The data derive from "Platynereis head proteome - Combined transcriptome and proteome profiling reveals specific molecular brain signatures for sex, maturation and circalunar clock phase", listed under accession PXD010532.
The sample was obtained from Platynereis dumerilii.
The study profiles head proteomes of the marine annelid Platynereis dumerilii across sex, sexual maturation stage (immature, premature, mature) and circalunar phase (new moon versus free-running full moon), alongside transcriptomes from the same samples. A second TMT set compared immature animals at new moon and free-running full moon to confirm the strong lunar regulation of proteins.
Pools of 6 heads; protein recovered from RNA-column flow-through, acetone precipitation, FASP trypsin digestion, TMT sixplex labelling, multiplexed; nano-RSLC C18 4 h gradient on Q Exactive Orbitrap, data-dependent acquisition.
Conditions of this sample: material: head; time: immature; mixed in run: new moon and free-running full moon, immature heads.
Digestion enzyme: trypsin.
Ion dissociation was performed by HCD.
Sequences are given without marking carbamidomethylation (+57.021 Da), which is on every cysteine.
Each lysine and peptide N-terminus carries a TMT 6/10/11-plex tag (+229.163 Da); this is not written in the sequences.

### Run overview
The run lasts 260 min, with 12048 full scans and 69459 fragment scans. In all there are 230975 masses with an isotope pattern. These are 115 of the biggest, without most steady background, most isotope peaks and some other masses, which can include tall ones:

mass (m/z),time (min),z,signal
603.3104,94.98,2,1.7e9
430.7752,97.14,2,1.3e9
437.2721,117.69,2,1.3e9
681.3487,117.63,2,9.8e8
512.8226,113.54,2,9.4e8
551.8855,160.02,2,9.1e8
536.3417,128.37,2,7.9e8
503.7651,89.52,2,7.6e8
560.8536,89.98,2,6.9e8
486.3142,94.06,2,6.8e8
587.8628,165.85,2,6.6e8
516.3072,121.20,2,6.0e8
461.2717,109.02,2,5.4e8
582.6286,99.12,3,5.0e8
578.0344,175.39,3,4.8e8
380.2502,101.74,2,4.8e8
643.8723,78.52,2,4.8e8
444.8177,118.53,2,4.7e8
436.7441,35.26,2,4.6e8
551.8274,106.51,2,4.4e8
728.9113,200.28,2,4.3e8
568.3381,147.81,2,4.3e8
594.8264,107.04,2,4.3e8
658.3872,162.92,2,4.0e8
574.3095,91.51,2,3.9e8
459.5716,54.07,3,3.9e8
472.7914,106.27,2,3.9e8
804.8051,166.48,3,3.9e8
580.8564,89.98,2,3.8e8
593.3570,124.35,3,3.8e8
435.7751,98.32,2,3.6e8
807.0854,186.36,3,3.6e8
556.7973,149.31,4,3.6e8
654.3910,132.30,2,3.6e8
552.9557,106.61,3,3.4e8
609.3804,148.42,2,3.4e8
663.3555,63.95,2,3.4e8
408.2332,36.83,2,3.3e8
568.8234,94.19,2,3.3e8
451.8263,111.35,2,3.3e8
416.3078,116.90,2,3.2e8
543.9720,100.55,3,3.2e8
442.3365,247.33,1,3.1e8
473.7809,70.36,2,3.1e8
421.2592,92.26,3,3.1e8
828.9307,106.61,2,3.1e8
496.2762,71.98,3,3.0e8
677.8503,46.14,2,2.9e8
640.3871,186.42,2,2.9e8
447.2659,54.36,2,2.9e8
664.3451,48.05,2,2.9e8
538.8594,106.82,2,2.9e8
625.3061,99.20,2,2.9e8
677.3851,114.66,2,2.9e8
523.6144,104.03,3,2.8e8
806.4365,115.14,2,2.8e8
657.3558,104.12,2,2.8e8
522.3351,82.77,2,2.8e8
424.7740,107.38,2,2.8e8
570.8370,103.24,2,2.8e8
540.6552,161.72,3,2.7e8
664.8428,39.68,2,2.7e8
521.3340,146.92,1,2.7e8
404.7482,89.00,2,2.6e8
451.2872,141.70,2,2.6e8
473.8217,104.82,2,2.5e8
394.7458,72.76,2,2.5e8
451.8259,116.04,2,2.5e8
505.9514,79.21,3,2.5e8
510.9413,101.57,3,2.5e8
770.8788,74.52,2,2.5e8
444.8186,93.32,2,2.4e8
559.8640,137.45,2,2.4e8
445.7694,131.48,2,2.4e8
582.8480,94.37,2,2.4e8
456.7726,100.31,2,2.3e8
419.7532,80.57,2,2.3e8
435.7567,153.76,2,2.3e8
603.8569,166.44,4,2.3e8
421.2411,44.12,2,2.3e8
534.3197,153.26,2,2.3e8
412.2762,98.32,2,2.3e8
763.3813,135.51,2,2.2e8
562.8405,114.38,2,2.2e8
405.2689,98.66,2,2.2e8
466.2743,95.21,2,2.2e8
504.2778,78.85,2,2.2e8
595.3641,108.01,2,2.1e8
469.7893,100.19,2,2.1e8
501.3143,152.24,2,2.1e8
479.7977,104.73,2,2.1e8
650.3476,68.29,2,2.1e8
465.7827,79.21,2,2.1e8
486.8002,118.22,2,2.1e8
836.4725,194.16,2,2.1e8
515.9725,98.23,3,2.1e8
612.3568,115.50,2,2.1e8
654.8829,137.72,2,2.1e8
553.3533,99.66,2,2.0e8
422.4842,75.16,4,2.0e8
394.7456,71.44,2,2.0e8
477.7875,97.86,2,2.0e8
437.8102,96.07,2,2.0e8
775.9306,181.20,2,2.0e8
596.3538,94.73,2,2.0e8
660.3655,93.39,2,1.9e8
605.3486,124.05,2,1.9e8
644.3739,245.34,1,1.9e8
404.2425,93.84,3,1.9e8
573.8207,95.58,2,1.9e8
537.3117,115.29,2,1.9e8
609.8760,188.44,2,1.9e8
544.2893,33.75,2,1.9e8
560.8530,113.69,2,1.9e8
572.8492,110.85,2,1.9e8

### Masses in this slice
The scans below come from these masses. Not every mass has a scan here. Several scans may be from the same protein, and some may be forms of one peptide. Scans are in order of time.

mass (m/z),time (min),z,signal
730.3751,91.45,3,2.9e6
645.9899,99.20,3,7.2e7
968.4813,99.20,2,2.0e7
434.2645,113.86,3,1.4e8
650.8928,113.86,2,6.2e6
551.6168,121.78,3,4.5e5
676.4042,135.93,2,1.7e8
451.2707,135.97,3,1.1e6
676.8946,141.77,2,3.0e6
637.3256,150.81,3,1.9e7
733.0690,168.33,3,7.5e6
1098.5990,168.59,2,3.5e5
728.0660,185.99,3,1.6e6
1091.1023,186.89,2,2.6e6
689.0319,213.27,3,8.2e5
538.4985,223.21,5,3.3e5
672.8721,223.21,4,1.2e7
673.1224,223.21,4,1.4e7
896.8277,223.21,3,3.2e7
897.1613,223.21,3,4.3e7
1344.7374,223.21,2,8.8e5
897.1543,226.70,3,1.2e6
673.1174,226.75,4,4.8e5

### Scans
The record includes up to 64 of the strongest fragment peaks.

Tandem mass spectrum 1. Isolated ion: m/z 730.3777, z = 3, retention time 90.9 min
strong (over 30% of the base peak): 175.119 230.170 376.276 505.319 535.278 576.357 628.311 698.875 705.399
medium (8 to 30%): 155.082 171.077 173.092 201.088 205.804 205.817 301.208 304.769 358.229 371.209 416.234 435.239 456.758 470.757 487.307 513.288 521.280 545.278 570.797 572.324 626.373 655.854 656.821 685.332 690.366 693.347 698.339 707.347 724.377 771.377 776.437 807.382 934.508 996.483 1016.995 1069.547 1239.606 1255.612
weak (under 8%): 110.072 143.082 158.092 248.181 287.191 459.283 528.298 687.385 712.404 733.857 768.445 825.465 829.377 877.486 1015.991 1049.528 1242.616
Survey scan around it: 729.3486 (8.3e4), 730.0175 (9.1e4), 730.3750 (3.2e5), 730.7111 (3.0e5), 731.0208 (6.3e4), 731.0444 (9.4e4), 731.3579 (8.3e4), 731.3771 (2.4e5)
Peak annotations:
mz,ion
155.082,int TA-H2O
173.092,int TA
201.088,int AE
230.170,cleaved tag
371.209,b4++
376.276,y1+
435.239,b5++
470.757,b6++
487.307,y2-H2O+
505.319,y2+
535.278,b7++
570.797,b8++
576.357,y3+
628.311,b9++
656.821,b10++
687.385,y4-H2O+
698.339,b11-H2O++
705.399,y4+
707.347,b11++
724.377,precursor-H2O+++
733.857,b12-H2O++
776.437,y5+
807.382,b13++
877.486,y6+
934.508,y7+
1049.528,y8+
1069.547,b7+
1255.612,b9+
Peptide call: PREEQAEADGTAEAEK (confidence 99%)

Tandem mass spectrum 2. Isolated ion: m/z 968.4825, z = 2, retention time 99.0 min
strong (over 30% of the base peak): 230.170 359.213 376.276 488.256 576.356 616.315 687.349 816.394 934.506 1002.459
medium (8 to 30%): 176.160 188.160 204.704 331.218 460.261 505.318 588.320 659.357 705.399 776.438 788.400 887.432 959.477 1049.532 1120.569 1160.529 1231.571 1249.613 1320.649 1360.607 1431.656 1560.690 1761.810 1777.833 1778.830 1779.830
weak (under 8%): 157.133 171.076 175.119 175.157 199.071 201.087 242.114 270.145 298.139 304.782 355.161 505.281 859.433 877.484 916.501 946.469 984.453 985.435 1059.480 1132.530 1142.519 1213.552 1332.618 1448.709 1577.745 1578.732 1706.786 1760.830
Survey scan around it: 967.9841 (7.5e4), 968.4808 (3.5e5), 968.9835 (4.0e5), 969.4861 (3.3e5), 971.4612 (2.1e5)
Relative to scan 1, this peptide measures about 253.16 Da lighter. Shared peaks include scan 1's y1+, y2+, y3+, y4+, y5+, y6+, y7+ and y8+. Shifted by that mass: scan 1's b7+ to 816.394 (b5+ here), b9+ to 1002.459 (b7+ here).
Peak annotations:
mz,ion
201.087,int AE
230.170,cleaved tag
331.218,a1+
359.213,b1+
376.276,y1+
460.261,a2+
488.256,b2+
505.318,y2+
576.356,y3+
588.320,a3+
616.315,b3+
659.357,a4+
687.349,b4+
705.399,y4+
776.438,y5+
788.400,a5+
816.394,b5+
859.433,a6+
877.484,y6+
887.432,b6+
916.501,y7-H2O+
934.506,y7+
959.477,precursor-H2O++
984.453,b7-H2O+
985.435,b7-NH3+
1002.459,b7+
1049.532,y8+
1059.480,b8+
1120.569,y9+
1132.530,a9+
1142.519,b9-H2O+
1160.529,b9+
1213.552,b10-H2O+
1231.571,b10+
1249.613,y10+
1320.649,y11+
1332.618,a11+
1360.607,b11+
1431.656,b12+
1448.709,y12+
1560.690,b13+
1577.745,y13+
Peptide call: EEQAEADGTAEAEK (confidence 99%)

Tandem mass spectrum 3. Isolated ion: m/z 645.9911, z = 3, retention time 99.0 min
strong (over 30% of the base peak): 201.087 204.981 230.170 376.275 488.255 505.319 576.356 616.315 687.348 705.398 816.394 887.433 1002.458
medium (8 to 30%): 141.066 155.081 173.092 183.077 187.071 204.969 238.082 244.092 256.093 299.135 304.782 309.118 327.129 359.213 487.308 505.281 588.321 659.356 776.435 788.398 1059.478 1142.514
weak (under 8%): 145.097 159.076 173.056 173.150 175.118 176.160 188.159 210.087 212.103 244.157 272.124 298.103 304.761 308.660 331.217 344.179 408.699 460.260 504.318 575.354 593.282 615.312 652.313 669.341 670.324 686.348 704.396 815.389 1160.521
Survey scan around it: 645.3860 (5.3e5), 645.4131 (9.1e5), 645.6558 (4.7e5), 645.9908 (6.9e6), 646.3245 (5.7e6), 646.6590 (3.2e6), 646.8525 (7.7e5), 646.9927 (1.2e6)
Same neutral mass as scan 2, in a different charge state and at about the same time. Recurring here: scan 2's b7+, b8+, b9+, y1+, y2+, y3+, y4+ and y5+.
Peak annotations:
mz,ion
141.066,int GT-H2O
145.097,int TA-CO
155.081,int TA-H2O
159.076,int GT
173.056,int DG
173.092,int TA
183.077,int AE-H2O
187.071,int AD
201.087,int AE
230.170,cleaved tag
244.092,int ADG
244.157,y2-H2O++
272.124,int AEA
331.217,a1+
359.213,b1+
376.275,y1+
460.260,a2+
487.308,y2-H2O+
488.255,b2+
505.319,y2+
576.356,y3+
588.321,a3+
616.315,b3+
652.313,y11-NH3++
659.356,a4+
669.341,b4-H2O+
670.324,b4-NH3+
687.348,b4+
705.398,y4+
776.435,y5+
788.398,a5+
816.394,b5+
887.433,b6+
1002.458,b7+
1059.478,b8+
1142.514,b9-H2O+
1160.521,b9+
Peptide call: EEQAEADGTAEAEK (confidence 99%)

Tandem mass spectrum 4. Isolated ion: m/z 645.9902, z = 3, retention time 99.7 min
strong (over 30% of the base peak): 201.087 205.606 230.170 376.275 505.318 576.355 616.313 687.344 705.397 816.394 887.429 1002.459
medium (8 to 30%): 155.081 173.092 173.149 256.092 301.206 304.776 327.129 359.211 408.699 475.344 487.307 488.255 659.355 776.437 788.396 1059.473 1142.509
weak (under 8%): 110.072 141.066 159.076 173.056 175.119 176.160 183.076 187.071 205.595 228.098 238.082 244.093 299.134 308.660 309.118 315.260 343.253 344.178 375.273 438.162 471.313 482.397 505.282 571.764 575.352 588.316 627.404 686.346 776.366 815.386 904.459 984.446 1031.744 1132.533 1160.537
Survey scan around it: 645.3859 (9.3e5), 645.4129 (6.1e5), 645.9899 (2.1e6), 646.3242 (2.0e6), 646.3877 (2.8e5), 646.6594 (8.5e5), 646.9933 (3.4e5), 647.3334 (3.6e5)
Same neutral mass as scan 2, at another charge. Recurring here: scan 2's b6+, b7+, b8+, y1+, y2+, y3+, y4+ and y5+.
Peak annotations:
mz,ion
141.066,int GT-H2O
155.081,int TA-H2O
159.076,int GT
173.056,int DG
173.092,int TA
183.076,int AE-H2O
187.071,int AD
201.087,int AE
230.170,cleaved tag
244.093,int ADG
359.211,b1+
376.275,y1+
487.307,y2-H2O+
488.255,b2+
505.318,y2+
576.355,y3+
588.316,a3+
616.313,b3+
659.355,a4+
687.344,b4+
705.397,y4+
776.437,y5+
788.396,a5+
816.394,b5+
887.429,b6+
984.446,b7-H2O+
1002.459,b7+
1059.473,b8+
1142.509,b9-H2O+
Peptide call: EEQAEADGTAEAEK (confidence 99%)

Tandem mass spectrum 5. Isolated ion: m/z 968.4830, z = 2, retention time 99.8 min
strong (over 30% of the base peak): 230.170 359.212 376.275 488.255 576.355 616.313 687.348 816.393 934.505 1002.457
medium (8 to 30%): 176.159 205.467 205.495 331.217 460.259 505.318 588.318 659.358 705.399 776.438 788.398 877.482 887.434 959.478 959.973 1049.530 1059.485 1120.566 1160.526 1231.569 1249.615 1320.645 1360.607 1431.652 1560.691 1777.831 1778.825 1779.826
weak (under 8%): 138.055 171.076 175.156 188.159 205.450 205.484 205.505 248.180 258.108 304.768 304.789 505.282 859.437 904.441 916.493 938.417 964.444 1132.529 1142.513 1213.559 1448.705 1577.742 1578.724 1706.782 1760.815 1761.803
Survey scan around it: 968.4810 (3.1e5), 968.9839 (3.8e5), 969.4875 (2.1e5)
Same neutral mass as scan 3, in a different charge state. The peaks in common include that scan's b7+, b8+, b9+, y1+, y2+, y3+, y4+ and y5+.
Peak annotations:
mz,ion
230.170,cleaved tag
258.108,int EQ
331.217,a1+
359.212,b1+
376.275,y1+
460.259,a2+
488.255,b2+
505.318,y2+
576.355,y3+
588.318,a3+
616.313,b3+
659.358,a4+
687.348,b4+
705.399,y4+
776.438,y5+
788.398,a5+
816.393,b5+
859.437,a6+
877.482,y6+
887.434,b6+
916.493,y7-H2O+
934.505,y7+
959.478,precursor-H2O++
959.973,precursor-NH3++
1002.457,b7+
1049.530,y8+
1059.485,b8+
1120.566,y9+
1132.529,a9+
1142.513,b9-H2O+
1160.526,b9+
1213.559,b10-H2O+
1231.569,b10+
1249.615,y10+
1320.645,y11+
1360.607,b11+
1431.652,b12+
1448.705,y12+
1560.691,b13+
1577.742,y13+
Peptide call: EEQAEADGTAEAEK (confidence 99%)

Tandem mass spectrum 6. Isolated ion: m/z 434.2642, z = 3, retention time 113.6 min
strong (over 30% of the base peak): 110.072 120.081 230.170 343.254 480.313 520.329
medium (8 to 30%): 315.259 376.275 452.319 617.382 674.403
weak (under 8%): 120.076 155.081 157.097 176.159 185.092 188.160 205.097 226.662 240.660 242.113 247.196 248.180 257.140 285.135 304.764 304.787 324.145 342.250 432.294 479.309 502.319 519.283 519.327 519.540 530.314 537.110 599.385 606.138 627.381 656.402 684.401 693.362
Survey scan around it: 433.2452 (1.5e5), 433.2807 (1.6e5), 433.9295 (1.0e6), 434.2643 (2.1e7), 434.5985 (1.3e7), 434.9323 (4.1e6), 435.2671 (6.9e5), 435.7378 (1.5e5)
Peak annotations:
mz,ion
110.072,imm. H
120.081,imm. F
155.081,int GP
157.097,int PS-CO
185.092,int PS
205.097,int FG
230.170,cleaved tag
240.660,b2++
242.113,int GPS
257.140,int HF-CO
285.135,int HF
315.259,a1+
343.254,b1+
376.275,y1+
452.319,a2+
480.313,b2+
502.319,y3-H2O+
520.329,y3+
599.385,a3+
617.382,y4+
627.381,b3+
674.403,y5+
684.401,b4+
Peptide call: IHFGPSGK (confidence 98%)

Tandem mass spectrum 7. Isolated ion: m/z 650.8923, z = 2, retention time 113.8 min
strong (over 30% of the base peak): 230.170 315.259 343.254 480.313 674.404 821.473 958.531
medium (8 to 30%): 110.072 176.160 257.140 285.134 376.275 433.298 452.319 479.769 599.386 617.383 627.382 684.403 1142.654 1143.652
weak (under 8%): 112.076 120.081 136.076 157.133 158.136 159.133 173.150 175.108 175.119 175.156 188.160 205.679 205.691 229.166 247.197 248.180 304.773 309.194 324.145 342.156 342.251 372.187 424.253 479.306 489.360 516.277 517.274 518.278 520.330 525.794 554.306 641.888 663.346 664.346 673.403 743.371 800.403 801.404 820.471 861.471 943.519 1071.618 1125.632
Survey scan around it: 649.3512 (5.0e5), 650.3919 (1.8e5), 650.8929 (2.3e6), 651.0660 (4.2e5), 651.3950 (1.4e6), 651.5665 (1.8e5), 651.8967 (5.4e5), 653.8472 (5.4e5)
The same neutral mass as scan 6, at another charge and at about the same time. The peaks in common include that scan's b1+, b2+, b3+, b4+, y1+, y3+, y4+ and y5+.
Peak annotations:
mz,ion
110.072,imm. H
120.081,imm. F
230.170,cleaved tag
257.140,int HF-CO
285.134,int HF
309.194,y4++
315.259,a1+
342.156,int HFG
343.254,b1+
376.275,y1+
433.298,y2+
452.319,a2+
479.769,y7++
480.313,b2+
520.330,y3+
599.386,a3+
617.383,y4+
627.382,b3+
641.888,precursor-H2O++
674.404,y5+
684.403,b4+
821.473,y6+
958.531,y7+
Peptide call: IHFGPSGK (confidence 99%)

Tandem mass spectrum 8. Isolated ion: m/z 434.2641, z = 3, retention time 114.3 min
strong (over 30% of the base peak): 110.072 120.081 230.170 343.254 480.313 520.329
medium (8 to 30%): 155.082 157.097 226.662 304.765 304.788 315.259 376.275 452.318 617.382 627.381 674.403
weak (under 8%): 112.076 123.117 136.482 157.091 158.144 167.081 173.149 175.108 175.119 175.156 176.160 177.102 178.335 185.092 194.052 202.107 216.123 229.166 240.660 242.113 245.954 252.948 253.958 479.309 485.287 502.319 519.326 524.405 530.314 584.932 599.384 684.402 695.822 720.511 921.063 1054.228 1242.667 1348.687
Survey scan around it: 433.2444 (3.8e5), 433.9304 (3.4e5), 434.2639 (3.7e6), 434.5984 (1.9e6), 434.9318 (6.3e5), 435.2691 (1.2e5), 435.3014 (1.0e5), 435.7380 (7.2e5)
Same precursor as scan 6. Shared peaks include scan 6's b2+, b2++, b3+, b4+, y1+, y3+, y4+ and y5+.
Peak annotations:
mz,ion
110.072,imm. H
120.081,imm. F
155.082,int GP
157.097,int PS-CO
167.081,int PS-H2O
185.092,int PS
230.170,cleaved tag
240.660,b2++
242.113,int GPS
315.259,a1+
343.254,b1+
376.275,y1+
452.318,a2+
480.313,b2+
502.319,y3-H2O+
520.329,y3+
599.384,a3+
617.382,y4+
627.381,b3+
674.403,y5+
684.402,b4+
Peptide call: IHFGPSGK (confidence 98%)

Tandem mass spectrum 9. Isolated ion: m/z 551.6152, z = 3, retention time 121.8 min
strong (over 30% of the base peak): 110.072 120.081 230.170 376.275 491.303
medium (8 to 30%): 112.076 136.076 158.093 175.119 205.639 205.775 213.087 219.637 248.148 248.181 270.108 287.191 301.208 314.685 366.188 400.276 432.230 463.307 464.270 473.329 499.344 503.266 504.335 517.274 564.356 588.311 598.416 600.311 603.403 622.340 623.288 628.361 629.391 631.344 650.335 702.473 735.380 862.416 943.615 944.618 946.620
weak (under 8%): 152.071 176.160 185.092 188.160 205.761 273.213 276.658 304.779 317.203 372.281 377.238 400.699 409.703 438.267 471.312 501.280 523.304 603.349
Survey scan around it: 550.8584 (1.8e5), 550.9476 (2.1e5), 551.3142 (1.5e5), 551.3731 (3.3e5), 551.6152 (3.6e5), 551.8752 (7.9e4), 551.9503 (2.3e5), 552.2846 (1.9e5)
Peak annotations:
mz,ion
110.072,imm. H
120.081,imm. F
136.076,imm. Y
230.170,cleaved tag
314.685,y3++
317.203,b1+
376.275,y1+
432.230,b2+
491.303,y2+
503.266,b3+
622.340,a4+
628.361,y3+
650.335,b4+
862.416,b6+
Peptide call: SDAFPDYHDK (confidence 99%)

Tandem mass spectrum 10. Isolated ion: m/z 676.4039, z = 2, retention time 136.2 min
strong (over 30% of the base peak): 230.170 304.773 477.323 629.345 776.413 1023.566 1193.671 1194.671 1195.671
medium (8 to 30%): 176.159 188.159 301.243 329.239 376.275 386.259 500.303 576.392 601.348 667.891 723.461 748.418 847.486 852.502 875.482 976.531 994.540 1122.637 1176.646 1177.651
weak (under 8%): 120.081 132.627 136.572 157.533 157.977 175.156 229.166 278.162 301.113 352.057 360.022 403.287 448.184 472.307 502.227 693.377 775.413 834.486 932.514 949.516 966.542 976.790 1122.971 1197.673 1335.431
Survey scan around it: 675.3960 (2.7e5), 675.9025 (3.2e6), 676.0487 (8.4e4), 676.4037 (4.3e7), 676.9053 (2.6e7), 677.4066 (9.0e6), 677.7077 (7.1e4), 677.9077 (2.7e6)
Peak annotations:
mz,ion
120.081,imm. F
230.170,cleaved tag
301.113,int GNE
301.243,a1+
329.239,b1+
376.275,y1+
386.259,b2+
448.184,int GNEF
472.307,a3+
477.323,y2+
500.303,b3+
576.392,y3+
601.348,a4+
629.345,b4+
667.891,precursor-NH3++
723.461,y4+
748.418,a5+
776.413,b5+
834.486,y5-H2O+
847.486,a6+
852.502,y5+
875.482,b6+
949.516,y6-NH3+
966.542,y6+
976.531,b7+
1023.566,y7+
Peptide call: VGNEFVTK (confidence 99%)

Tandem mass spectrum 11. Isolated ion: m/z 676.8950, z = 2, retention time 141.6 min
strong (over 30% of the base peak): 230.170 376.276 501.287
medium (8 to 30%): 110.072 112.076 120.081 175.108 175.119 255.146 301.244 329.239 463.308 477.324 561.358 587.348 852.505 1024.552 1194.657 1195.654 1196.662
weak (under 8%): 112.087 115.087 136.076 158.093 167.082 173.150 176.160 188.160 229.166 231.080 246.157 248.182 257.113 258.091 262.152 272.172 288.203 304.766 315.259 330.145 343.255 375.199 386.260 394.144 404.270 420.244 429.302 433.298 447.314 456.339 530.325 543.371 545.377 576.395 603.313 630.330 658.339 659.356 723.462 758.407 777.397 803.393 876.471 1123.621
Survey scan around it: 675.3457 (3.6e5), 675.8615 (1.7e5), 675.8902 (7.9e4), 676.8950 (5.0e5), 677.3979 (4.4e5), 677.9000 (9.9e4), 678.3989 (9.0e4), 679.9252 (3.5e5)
Compared with scan 10, this peptide measures about 0.98 Da heavier. The peaks in common include scan 10's b1+, b2+, y1+, y2+, y3+, y4+ and y5+. Shifted by that mass: that scan's b3+ to 501.287, b4+ to 630.330, b5+ to 777.397, b6+ to 876.471, y7+ to 1024.552.
Peak annotations:
mz,ion
120.081,imm. F
230.170,cleaved tag
301.244,a1+
329.239,b1+
376.276,y1+
386.260,b2+
477.324,y2+
501.287,b3+
576.395,y3+
630.330,b4+
723.462,y4+
777.397,b5+
852.505,y5+
876.471,b6+
1024.552,y7+
Peptide call: VGN[Deamidated]EFVTK (confidence 99%)

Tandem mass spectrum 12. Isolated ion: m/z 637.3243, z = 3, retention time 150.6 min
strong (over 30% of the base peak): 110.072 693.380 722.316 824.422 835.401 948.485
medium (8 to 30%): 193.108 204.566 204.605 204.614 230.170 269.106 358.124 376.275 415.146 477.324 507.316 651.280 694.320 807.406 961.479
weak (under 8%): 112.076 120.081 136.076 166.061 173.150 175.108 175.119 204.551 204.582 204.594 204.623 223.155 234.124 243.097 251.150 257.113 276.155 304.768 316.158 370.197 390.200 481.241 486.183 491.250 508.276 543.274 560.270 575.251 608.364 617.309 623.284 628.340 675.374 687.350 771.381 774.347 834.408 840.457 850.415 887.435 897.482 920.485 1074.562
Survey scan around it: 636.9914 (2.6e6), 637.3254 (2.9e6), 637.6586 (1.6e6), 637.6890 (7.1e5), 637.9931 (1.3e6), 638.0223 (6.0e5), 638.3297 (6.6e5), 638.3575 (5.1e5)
Peak annotations:
mz,ion
110.072,imm. H
223.155,int LH-CO
230.170,cleaved tag
251.150,int LH
269.106,int HM
376.275,y1+
390.200,b1+
481.241,y6++
491.250,b2+
507.316,y2+
543.274,b7++
623.284,a3+
651.280,b3+
675.374,y4-H2O+
693.380,y4+
694.320,a4+
722.316,b4+
807.406,a5+
824.422,y5+
835.401,b5+
920.485,a6+
948.485,b6+
961.479,y6+
1074.562,y7+
Peptide call: CTCAILHMGEMK picked at isotope +1 (confidence 99%)

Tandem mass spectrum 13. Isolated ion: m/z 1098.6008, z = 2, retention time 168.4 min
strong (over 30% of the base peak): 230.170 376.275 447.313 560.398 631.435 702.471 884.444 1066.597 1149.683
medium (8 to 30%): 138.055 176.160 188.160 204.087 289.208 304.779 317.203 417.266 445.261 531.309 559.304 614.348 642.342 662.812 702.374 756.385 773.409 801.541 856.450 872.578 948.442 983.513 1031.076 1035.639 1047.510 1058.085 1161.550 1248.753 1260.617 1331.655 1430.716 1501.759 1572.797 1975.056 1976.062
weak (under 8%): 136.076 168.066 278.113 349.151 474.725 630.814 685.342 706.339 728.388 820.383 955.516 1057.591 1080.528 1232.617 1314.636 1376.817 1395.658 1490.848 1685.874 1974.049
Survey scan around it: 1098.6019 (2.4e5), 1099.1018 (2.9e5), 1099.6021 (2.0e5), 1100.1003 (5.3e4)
Peak annotations:
mz,ion
136.076,imm. Y
230.170,cleaved tag
278.113,int NY
289.208,a1+
317.203,b1+
349.151,int NYA
376.275,y1+
417.266,a2+
445.261,b2+
447.313,y2+
531.309,a3+
559.304,b3+
560.398,y3+
631.435,y4+
642.342,b4-CH4SO+
702.471,y5+
706.339,b4+
756.385,b5-CH4SO+
801.541,y6+
820.383,b5+
872.578,y7+
884.444,b6-CH4SO+
948.442,b6+
983.513,b7-CH4SO+
1035.639,y8+
1047.510,b7+
1066.597,precursor-CH4SO++
1149.683,y9+
1161.550,b8+
1248.753,y10+
1260.617,b9-CH4SO+
1331.655,b10-CH4SO+
1376.817,y11+
1395.658,b10+
1430.716,b11-CH4SO+
1490.848,y12+
1501.759,b12-CH4SO+
1572.797,b13-CH4SO+
1685.874,b14-CH4SO+
Peptide call: SQNM[Oxidation]NQVNYAVAALAK (confidence 99%)

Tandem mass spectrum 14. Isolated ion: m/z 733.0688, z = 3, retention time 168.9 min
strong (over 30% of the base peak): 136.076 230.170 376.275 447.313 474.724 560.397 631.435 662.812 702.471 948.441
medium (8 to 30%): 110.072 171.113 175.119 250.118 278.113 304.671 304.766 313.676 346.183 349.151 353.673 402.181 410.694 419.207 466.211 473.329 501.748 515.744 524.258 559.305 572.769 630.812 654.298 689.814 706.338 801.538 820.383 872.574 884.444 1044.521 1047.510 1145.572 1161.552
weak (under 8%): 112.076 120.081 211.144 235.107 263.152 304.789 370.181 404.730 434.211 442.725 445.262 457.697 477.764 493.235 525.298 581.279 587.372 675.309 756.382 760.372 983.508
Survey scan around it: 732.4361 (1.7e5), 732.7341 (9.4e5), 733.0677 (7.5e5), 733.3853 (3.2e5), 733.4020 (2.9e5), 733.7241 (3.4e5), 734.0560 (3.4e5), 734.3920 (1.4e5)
Peak annotations:
mz,ion
136.076,imm. Y
171.113,int AV
230.170,cleaved tag
235.107,int YA
250.118,int NY-CO
278.113,int NY
349.151,int NYA
376.275,y1+
445.262,b2+
447.313,y2+
559.305,b3+
560.397,y3+
631.435,y4+
702.471,y5+
706.338,b4+
756.382,b5-CH4SO+
801.538,y6+
820.383,b5+
872.574,y7+
884.444,b6-CH4SO+
948.441,b6+
983.508,b7-CH4SO+
1047.510,b7+
1161.552,b8+
Peptide call: SQNM[Oxidation]NQVNYAVAALAK picked at isotope +1 (confidence 99%)

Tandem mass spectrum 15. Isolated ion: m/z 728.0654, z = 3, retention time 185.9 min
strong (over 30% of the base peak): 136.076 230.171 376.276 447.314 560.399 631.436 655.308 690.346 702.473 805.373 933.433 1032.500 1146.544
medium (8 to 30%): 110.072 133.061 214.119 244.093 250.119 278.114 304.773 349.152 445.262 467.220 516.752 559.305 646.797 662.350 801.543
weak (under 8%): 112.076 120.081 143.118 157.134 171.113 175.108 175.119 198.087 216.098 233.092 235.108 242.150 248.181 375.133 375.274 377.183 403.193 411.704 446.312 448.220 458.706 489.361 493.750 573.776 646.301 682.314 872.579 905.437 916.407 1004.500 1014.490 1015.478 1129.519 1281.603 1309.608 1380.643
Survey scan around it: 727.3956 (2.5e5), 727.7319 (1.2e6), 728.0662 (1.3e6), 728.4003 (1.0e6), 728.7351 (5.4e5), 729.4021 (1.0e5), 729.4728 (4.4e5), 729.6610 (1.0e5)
Peak annotations:
mz,ion
136.076,imm. Y
143.118,int AV-CO
171.113,int AV
214.119,int VN
216.098,int N[Deamidated]Q-CO
230.171,cleaved tag
235.108,int YA
242.150,int AVA
244.093,int N[Deamidated]Q
250.119,int NY-CO
278.114,int NY
349.152,int NYA
375.133,int MN[Deamidated]Q
376.276,y1+
377.183,int VNY
445.262,b2+
447.314,y2+
448.220,int VNYA
559.305,b3+
560.399,y3+
631.436,y4+
662.350,a4+
690.346,b4+
702.473,y5+
801.543,y6+
805.373,b5+
872.579,y7+
905.437,a6+
916.407,b6-NH3+
933.433,b6+
1004.500,a7+
1014.490,b7-H2O+
1015.478,b7-NH3+
1032.500,b7+
1129.519,b8-NH3+
1146.544,b8+
1309.608,b9+
1380.643,b10+
Peptide call: SQNMN[Deamidated]QVNYAVAALAK picked at isotope +1 (confidence 90%)

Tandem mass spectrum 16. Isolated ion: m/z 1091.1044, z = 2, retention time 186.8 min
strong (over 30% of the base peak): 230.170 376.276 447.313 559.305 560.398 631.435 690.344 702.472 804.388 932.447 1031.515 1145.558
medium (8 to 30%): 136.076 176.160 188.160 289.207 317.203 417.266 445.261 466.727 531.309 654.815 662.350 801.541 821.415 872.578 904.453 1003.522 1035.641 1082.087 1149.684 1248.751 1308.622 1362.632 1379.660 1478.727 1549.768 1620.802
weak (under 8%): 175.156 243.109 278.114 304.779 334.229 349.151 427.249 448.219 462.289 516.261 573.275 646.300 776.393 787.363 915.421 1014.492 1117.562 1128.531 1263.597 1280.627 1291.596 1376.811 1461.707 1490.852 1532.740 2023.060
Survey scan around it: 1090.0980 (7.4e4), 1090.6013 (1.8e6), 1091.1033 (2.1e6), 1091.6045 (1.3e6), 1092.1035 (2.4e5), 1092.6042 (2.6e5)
Peak annotations:
mz,ion
136.076,imm. Y
230.170,cleaved tag
243.109,int QN
278.114,int NY
289.207,a1+
317.203,b1+
349.151,int NYA
376.276,y1+
417.266,a2+
427.249,b2-H2O+
445.261,b2+
447.313,y2+
448.219,int VNYA
531.309,a3+
559.305,b3+
560.398,y3+
631.435,y4+
662.350,a4+
690.344,b4+
702.472,y5+
776.393,a5+
787.363,b5-NH3+
801.541,y6+
804.388,b5+
872.578,y7+
904.453,a6+
915.421,b6-NH3+
932.447,b6+
1003.522,a7+
1014.492,b7-NH3+
1031.515,b7+
1035.641,y8+
1082.087,precursor-NH3++
1117.562,a8+
1128.531,b8-NH3+
1145.558,b8+
1149.684,y9+
1248.751,y10+
1280.627,a9+
1291.596,b9-NH3+
1308.622,b9+
1362.632,b10-NH3+
1376.811,y11+
1379.660,b10+
1461.707,b11-NH3+
1478.727,b11+
1490.852,y12+
1532.740,b12-NH3+
1549.768,b12+
1620.802,b13+
Peptide call: SQNMNQVNYAVAALAK picked at isotope +1 (confidence 99%)

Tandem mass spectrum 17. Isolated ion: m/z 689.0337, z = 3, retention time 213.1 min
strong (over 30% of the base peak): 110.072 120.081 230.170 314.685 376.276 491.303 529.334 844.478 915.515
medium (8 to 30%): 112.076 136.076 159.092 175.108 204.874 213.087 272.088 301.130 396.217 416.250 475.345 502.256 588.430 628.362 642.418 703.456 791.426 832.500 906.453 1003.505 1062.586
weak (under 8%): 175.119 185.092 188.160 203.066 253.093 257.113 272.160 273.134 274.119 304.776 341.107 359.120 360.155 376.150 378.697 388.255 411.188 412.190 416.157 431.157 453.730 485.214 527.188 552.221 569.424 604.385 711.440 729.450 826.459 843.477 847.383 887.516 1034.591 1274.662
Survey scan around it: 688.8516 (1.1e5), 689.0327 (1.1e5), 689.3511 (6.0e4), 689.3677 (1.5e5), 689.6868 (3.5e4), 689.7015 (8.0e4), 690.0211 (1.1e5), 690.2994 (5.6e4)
Compared with scan 9, this peptide measures about 412.26 Da heavier. Recurring here: that scan's y1+, y2+, y3+ and y3++. Moved by the same mass: that scan's b1+ to 729.450 (b4+ here), b2+ to 844.478 (b5+ here), b3+ to 915.515 (b6+ here), b4+ to 1062.586 (b7+ here), b6+ to 1274.662 (b9+ here).
Peak annotations:
mz,ion
110.072,imm. H
120.081,imm. F
136.076,imm. Y
159.092,imm. W
185.092,int PD-CO
203.066,int SD
213.087,int PD
230.170,cleaved tag
253.093,int HD
273.134,int YH-CO
301.130,int YH
314.685,y3++
360.155,int FPD
376.150,int PDY
376.276,y1+
388.255,a1+
396.217,y4++
416.157,int DYH
416.250,b1+
453.730,y5++
491.303,y2+
502.256,y6++
529.334,b2+
628.362,y3+
642.418,b3+
711.440,b4-H2O+
729.450,b4+
791.426,y4+
844.478,b5+
887.516,a6+
906.453,y5+
915.515,b6+
1003.505,y6+
1034.591,a7+
1062.586,b7+
1274.662,b9+
Peptide call: WLLSDAFPDYHDK (confidence 99%)

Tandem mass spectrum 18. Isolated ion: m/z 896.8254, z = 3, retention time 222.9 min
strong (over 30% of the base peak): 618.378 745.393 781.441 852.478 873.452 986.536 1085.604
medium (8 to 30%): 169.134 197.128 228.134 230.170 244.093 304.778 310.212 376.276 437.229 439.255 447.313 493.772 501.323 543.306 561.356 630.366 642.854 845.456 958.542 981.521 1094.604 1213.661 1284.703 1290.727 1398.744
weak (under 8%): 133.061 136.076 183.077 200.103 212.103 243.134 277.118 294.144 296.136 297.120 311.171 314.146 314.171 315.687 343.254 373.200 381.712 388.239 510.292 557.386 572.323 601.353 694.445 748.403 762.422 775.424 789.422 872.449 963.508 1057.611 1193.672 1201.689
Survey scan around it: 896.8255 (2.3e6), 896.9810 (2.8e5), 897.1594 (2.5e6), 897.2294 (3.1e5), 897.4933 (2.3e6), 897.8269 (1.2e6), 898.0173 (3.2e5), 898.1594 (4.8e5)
Peak annotations:
mz,ion
136.076,imm. Y
169.134,int PV-CO
197.128,int PV
200.103,int QA
212.103,int NP
228.134,int VQ
230.170,cleaved tag
243.134,int LE
244.093,int DQ
310.212,int PVL
311.171,int NPV
314.146,int QAN
314.171,int LEA
376.276,y1+
388.239,b2+
439.255,int PVLE
447.313,y2+
501.323,b3+
510.292,int PVLEA
561.356,y3+
601.353,y4-NH3+
618.378,y4+
630.366,b4+
745.393,b5+
781.441,y5+
845.456,a6+
852.478,y6+
873.452,b6+
958.542,a7+
963.508,y7-H2O+
981.521,y7+
986.536,b7+
1057.611,a8+
1085.604,b8+
1094.604,y8+
1193.672,y9+
1213.661,b9+
1284.703,b10+
1290.727,y10+
1398.744,b11+
Peptide call: GTLEDQIVQANPVLEAYGNAK (confidence 99%)

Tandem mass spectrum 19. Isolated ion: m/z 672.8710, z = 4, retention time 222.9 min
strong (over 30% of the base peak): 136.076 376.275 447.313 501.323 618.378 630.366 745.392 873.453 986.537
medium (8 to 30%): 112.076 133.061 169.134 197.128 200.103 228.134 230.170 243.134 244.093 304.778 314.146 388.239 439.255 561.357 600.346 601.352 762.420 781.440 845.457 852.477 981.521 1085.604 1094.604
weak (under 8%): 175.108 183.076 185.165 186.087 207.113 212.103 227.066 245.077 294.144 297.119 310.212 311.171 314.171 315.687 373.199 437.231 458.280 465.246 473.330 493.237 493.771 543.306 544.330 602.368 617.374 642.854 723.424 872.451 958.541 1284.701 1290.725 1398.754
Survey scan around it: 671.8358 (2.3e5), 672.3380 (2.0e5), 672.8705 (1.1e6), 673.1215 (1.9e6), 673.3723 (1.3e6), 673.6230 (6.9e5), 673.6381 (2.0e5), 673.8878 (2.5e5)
Same neutral mass as scan 18, in a different charge state and at about the same time. Shared peaks include scan 18's y2+, y3+, y4+, y5+, y6+, y7+, y8+ and y10+.
Peak annotations:
mz,ion
136.076,imm. Y
169.134,int PV-CO
186.087,int AN
197.128,int PV
200.103,int QA
212.103,int NP
227.066,int ED-H2O
228.134,int VQ
230.170,cleaved tag
243.134,int LE
244.093,int DQ
245.077,int ED
310.212,int PVL
311.171,int NPV
314.146,int QAN
314.171,int LEA
376.275,y1+
388.239,b2+
439.255,int PVLE
447.313,y2+
473.330,a3+
501.323,b3+
544.330,y3-NH3+
561.357,y3+
601.352,y4-NH3+
602.368,a4+
618.378,y4+
630.366,b4+
745.392,b5+
781.440,y5+
845.457,a6+
852.477,y6+
873.453,b6+
958.541,a7+
981.521,y7+
986.537,b7+
1085.604,b8+
1094.604,y8+
1284.701,b10+
1290.725,y10+
1398.754,b11+
Peptide call: GTLEDQIVQANPVLEAYGNAK (confidence 99%)

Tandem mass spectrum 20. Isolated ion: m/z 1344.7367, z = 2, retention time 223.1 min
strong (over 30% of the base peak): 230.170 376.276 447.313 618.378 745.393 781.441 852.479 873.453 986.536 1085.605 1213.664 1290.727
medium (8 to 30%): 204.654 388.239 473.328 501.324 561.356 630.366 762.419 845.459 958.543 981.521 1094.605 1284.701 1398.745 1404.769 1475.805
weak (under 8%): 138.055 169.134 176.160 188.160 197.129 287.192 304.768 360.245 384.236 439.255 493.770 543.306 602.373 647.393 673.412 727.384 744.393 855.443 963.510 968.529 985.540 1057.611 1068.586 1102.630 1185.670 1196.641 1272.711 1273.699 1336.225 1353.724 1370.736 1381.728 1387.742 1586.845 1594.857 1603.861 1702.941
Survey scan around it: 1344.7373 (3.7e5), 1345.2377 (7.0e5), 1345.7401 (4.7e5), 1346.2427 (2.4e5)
The same neutral mass as scan 19, in a different charge state and at about the same time. Recurring here: that scan's y2+, y3+, y4+, y5+, y6+, y7+, y8+ and y10+.
Peak annotations:
mz,ion
169.134,int PV-CO
197.129,int PV
230.170,cleaved tag
287.192,b1+
360.245,a2+
376.276,y1+
388.239,b2+
439.255,int PVLE
447.313,y2+
473.328,a3+
501.324,b3+
561.356,y3+
602.373,a4+
618.378,y4+
630.366,b4+
727.384,b5-H2O+
745.393,b5+
781.441,y5+
845.459,a6+
852.479,y6+
855.443,b6-H2O+
873.453,b6+
958.543,a7+
963.510,y7-H2O+
968.529,b7-H2O+
981.521,y7+
986.536,b7+
1057.611,a8+
1068.586,b8-NH3+
1085.605,b8+
1094.605,y8+
1185.670,a9+
1196.641,b9-NH3+
1213.664,b9+
1272.711,y10-H2O+
1273.699,y10-NH3+
1284.701,b10+
1290.727,y10+
1336.225,precursor-NH3++
1381.728,b11-NH3+
1387.742,y11-NH3+
1398.745,b11+
1404.769,y11+
1475.805,y12+
1586.845,y13-NH3+
1594.857,b13+
1603.861,y13+
1702.941,y14+
Peptide call: GTLEDQIVQANPVLEAYGNAK (confidence 99%)

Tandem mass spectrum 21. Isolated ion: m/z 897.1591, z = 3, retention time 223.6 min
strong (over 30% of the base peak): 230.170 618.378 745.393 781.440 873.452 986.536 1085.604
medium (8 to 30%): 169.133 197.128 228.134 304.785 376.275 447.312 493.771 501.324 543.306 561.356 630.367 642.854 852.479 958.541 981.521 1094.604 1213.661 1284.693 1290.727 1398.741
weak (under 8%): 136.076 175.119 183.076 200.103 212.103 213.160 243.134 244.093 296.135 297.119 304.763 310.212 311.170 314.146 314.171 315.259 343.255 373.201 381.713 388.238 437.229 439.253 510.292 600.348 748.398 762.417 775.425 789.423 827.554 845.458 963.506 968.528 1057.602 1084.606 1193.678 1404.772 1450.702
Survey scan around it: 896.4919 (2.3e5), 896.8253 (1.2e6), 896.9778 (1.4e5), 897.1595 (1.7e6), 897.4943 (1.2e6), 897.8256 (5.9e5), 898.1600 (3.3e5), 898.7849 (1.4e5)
Peak annotations:
mz,ion
136.076,imm. Y
169.133,int PV-CO
197.128,int PV
200.103,int QA
212.103,int NP
213.160,int IV
228.134,int VQ
230.170,cleaved tag
243.134,int LE
244.093,int DQ
310.212,int PVL
311.170,int NPV
314.146,int QAN
314.171,int LEA
376.275,y1+
388.238,b2+
439.253,int PVLE
447.312,y2+
501.324,b3+
510.292,int PVLEA
561.356,y3+
618.378,y4+
630.367,b4+
745.393,b5+
781.440,y5+
845.458,a6+
852.479,y6+
873.452,b6+
958.541,a7+
963.506,y7-H2O+
968.528,b7-H2O+
981.521,y7+
986.536,b7+
1085.604,b8+
1094.604,y8+
1193.678,y9+
1213.661,b9+
1284.693,b10+
1290.727,y10+
1398.741,b11+
1404.772,y11+
Peptide call: GTLEDQIVQANPVLEAYGNAK picked at isotope +1 (confidence 99%)

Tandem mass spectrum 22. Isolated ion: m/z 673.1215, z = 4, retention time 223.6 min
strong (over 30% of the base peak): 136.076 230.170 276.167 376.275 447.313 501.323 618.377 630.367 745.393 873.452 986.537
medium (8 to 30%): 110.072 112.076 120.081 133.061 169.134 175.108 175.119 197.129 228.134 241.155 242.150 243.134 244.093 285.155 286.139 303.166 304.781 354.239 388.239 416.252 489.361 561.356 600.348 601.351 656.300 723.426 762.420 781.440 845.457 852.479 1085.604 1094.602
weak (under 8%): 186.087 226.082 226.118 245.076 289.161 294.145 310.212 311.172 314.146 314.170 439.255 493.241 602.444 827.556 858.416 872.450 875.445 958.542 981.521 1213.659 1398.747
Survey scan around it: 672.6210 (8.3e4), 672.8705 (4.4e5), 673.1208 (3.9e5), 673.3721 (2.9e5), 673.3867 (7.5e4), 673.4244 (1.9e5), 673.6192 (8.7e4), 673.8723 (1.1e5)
Peak annotations:
mz,ion
136.076,imm. Y
169.134,int PV-CO
186.087,int AN
197.129,int PV
228.134,int VQ
230.170,cleaved tag
242.150,int QI
243.134,int LE
244.093,int DQ
245.076,int ED
310.212,int PVL
311.172,int NPV
314.146,int QAN
314.170,int LEA
376.275,y1+
388.239,b2+
439.255,int PVLE
447.313,y2+
501.323,b3+
561.356,y3+
601.351,y4-NH3+
618.377,y4+
630.367,b4+
745.393,b5+
781.440,y5+
845.457,a6+
852.479,y6+
873.452,b6+
958.542,a7+
981.521,y7+
986.537,b7+
1085.604,b8+
1094.602,y8+
1213.659,b9+
1398.747,b11+
Peptide call: GTLEDQIVQANPVLEAYGNAK picked at isotope +1 (confidence 99%)

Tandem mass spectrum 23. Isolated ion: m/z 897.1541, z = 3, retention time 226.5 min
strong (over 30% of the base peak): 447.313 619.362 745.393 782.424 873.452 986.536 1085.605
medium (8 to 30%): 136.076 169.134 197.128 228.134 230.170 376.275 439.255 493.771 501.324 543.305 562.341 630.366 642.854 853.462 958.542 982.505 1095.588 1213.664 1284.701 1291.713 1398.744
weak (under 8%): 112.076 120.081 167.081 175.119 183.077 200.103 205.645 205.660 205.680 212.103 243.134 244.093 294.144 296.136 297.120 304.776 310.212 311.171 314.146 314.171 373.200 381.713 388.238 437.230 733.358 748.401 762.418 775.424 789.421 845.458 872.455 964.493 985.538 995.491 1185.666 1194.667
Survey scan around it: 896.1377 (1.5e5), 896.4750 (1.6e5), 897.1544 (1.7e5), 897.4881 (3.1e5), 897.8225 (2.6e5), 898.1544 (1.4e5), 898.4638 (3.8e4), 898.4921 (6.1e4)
Relative to scan 20, this peptide measures about 0.98 Da heavier. Recurring here: that scan's b6+, b7+, b8+, b9+, b10+, b11+, y1+ and y2+. Moved by the same mass: scan 20's y3+ to 562.341, y4+ to 619.362, y5+ to 782.424, y6+ to 853.462, y7+ to 982.505.
Peak annotations:
mz,ion
136.076,imm. Y
169.134,int PV-CO
197.128,int PV
200.103,int QA
212.103,int NP
228.134,int VQ
230.170,cleaved tag
243.134,int LE
244.093,int DQ
310.212,int PVL
311.171,int NPV
314.146,int QAN
314.171,int LEA
376.275,y1+
388.238,b2+
439.255,int PVLE
447.313,y2+
501.324,b3+
562.341,y3+
619.362,y4+
630.366,b4+
745.393,b5+
782.424,y5+
845.458,a6+
853.462,y6+
873.452,b6+
958.542,a7+
964.493,y7-H2O+
982.505,y7+
986.536,b7+
1085.605,b8+
1095.588,y8+
1185.666,a9+
1194.667,y9+
1213.664,b9+
1284.701,b10+
1291.713,y10+
1398.744,b11+
Peptide call: GTLEDQIVQANPVLEAYGN[Deamidated]AK (confidence 99%)

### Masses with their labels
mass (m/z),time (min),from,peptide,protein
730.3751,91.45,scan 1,PREEQAEADGTAEAEK,Myosin (A0A023PPQ5)
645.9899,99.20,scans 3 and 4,EEQAEADGTAEAEK,Myosin (A0A023PPQ5)
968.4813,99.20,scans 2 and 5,EEQAEADGTAEAEK,Myosin (A0A023PPQ5)
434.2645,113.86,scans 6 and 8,IHFGPSGK,Myosin (A0A023PPQ5)
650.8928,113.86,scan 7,IHFGPSGK,Myosin (A0A023PPQ5)
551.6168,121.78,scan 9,SDAFPDYHDK,Myosin (A0A023PPQ5)
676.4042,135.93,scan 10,VGNEFVTK,Myosin (A0A023PPQ5)
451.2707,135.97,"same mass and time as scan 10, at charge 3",VGNEFVTK,Myosin (A0A023PPQ5)
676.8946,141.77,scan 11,VGN[Deamidated]EFVTK,Myosin (A0A023PPQ5)
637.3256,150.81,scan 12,CTCAILHMGEMK picked at isotope +1,Myosin (A0A023PPQ5)
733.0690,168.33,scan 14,SQNM[Oxidation]NQVNYAVAALAK picked at isotope +1,Myosin (A0A023PPQ5)
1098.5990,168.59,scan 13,SQNM[Oxidation]NQVNYAVAALAK,Myosin (A0A023PPQ5)
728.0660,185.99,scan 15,SQNMN[Deamidated]QVNYAVAALAK picked at isotope +1,Myosin (A0A023PPQ5)
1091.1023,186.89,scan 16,SQNMNQVNYAVAALAK picked at isotope +1,Myosin (A0A023PPQ5)
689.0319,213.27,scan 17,WLLSDAFPDYHDK,Myosin (A0A023PPQ5)
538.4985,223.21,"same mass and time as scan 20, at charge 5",GTLEDQIVQANPVLEAYGNAK,Myosin (A0A023PPQ5)
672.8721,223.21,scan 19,GTLEDQIVQANPVLEAYGNAK,Myosin (A0A023PPQ5)
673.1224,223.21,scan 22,GTLEDQIVQANPVLEAYGNAK picked at isotope +1,Myosin (A0A023PPQ5)
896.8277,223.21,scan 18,GTLEDQIVQANPVLEAYGNAK,Myosin (A0A023PPQ5)
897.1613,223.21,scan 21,GTLEDQIVQANPVLEAYGNAK picked at isotope +1,Myosin (A0A023PPQ5)
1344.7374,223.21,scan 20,GTLEDQIVQANPVLEAYGNAK,Myosin (A0A023PPQ5)
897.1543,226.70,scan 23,GTLEDQIVQANPVLEAYGN[Deamidated]AK,Myosin (A0A023PPQ5)
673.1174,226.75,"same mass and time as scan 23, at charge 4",GTLEDQIVQANPVLEAYGN[Deamidated]AK,Myosin (A0A023PPQ5)

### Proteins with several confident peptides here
- Scans 1, 2, 3, 4, 5, 6, 7, 8, 9, 10, 11, 12, 13, 14, 15, 16, 17, 18, 19, 20, 21, 22 and 23: 9 peptides of Myosin (A0A023PPQ5, Platynereis dumerilii). These scans cover residues 213-233, 249-256, 288-300, 352-363, 368-383 and 406-429 of its 1952 residues.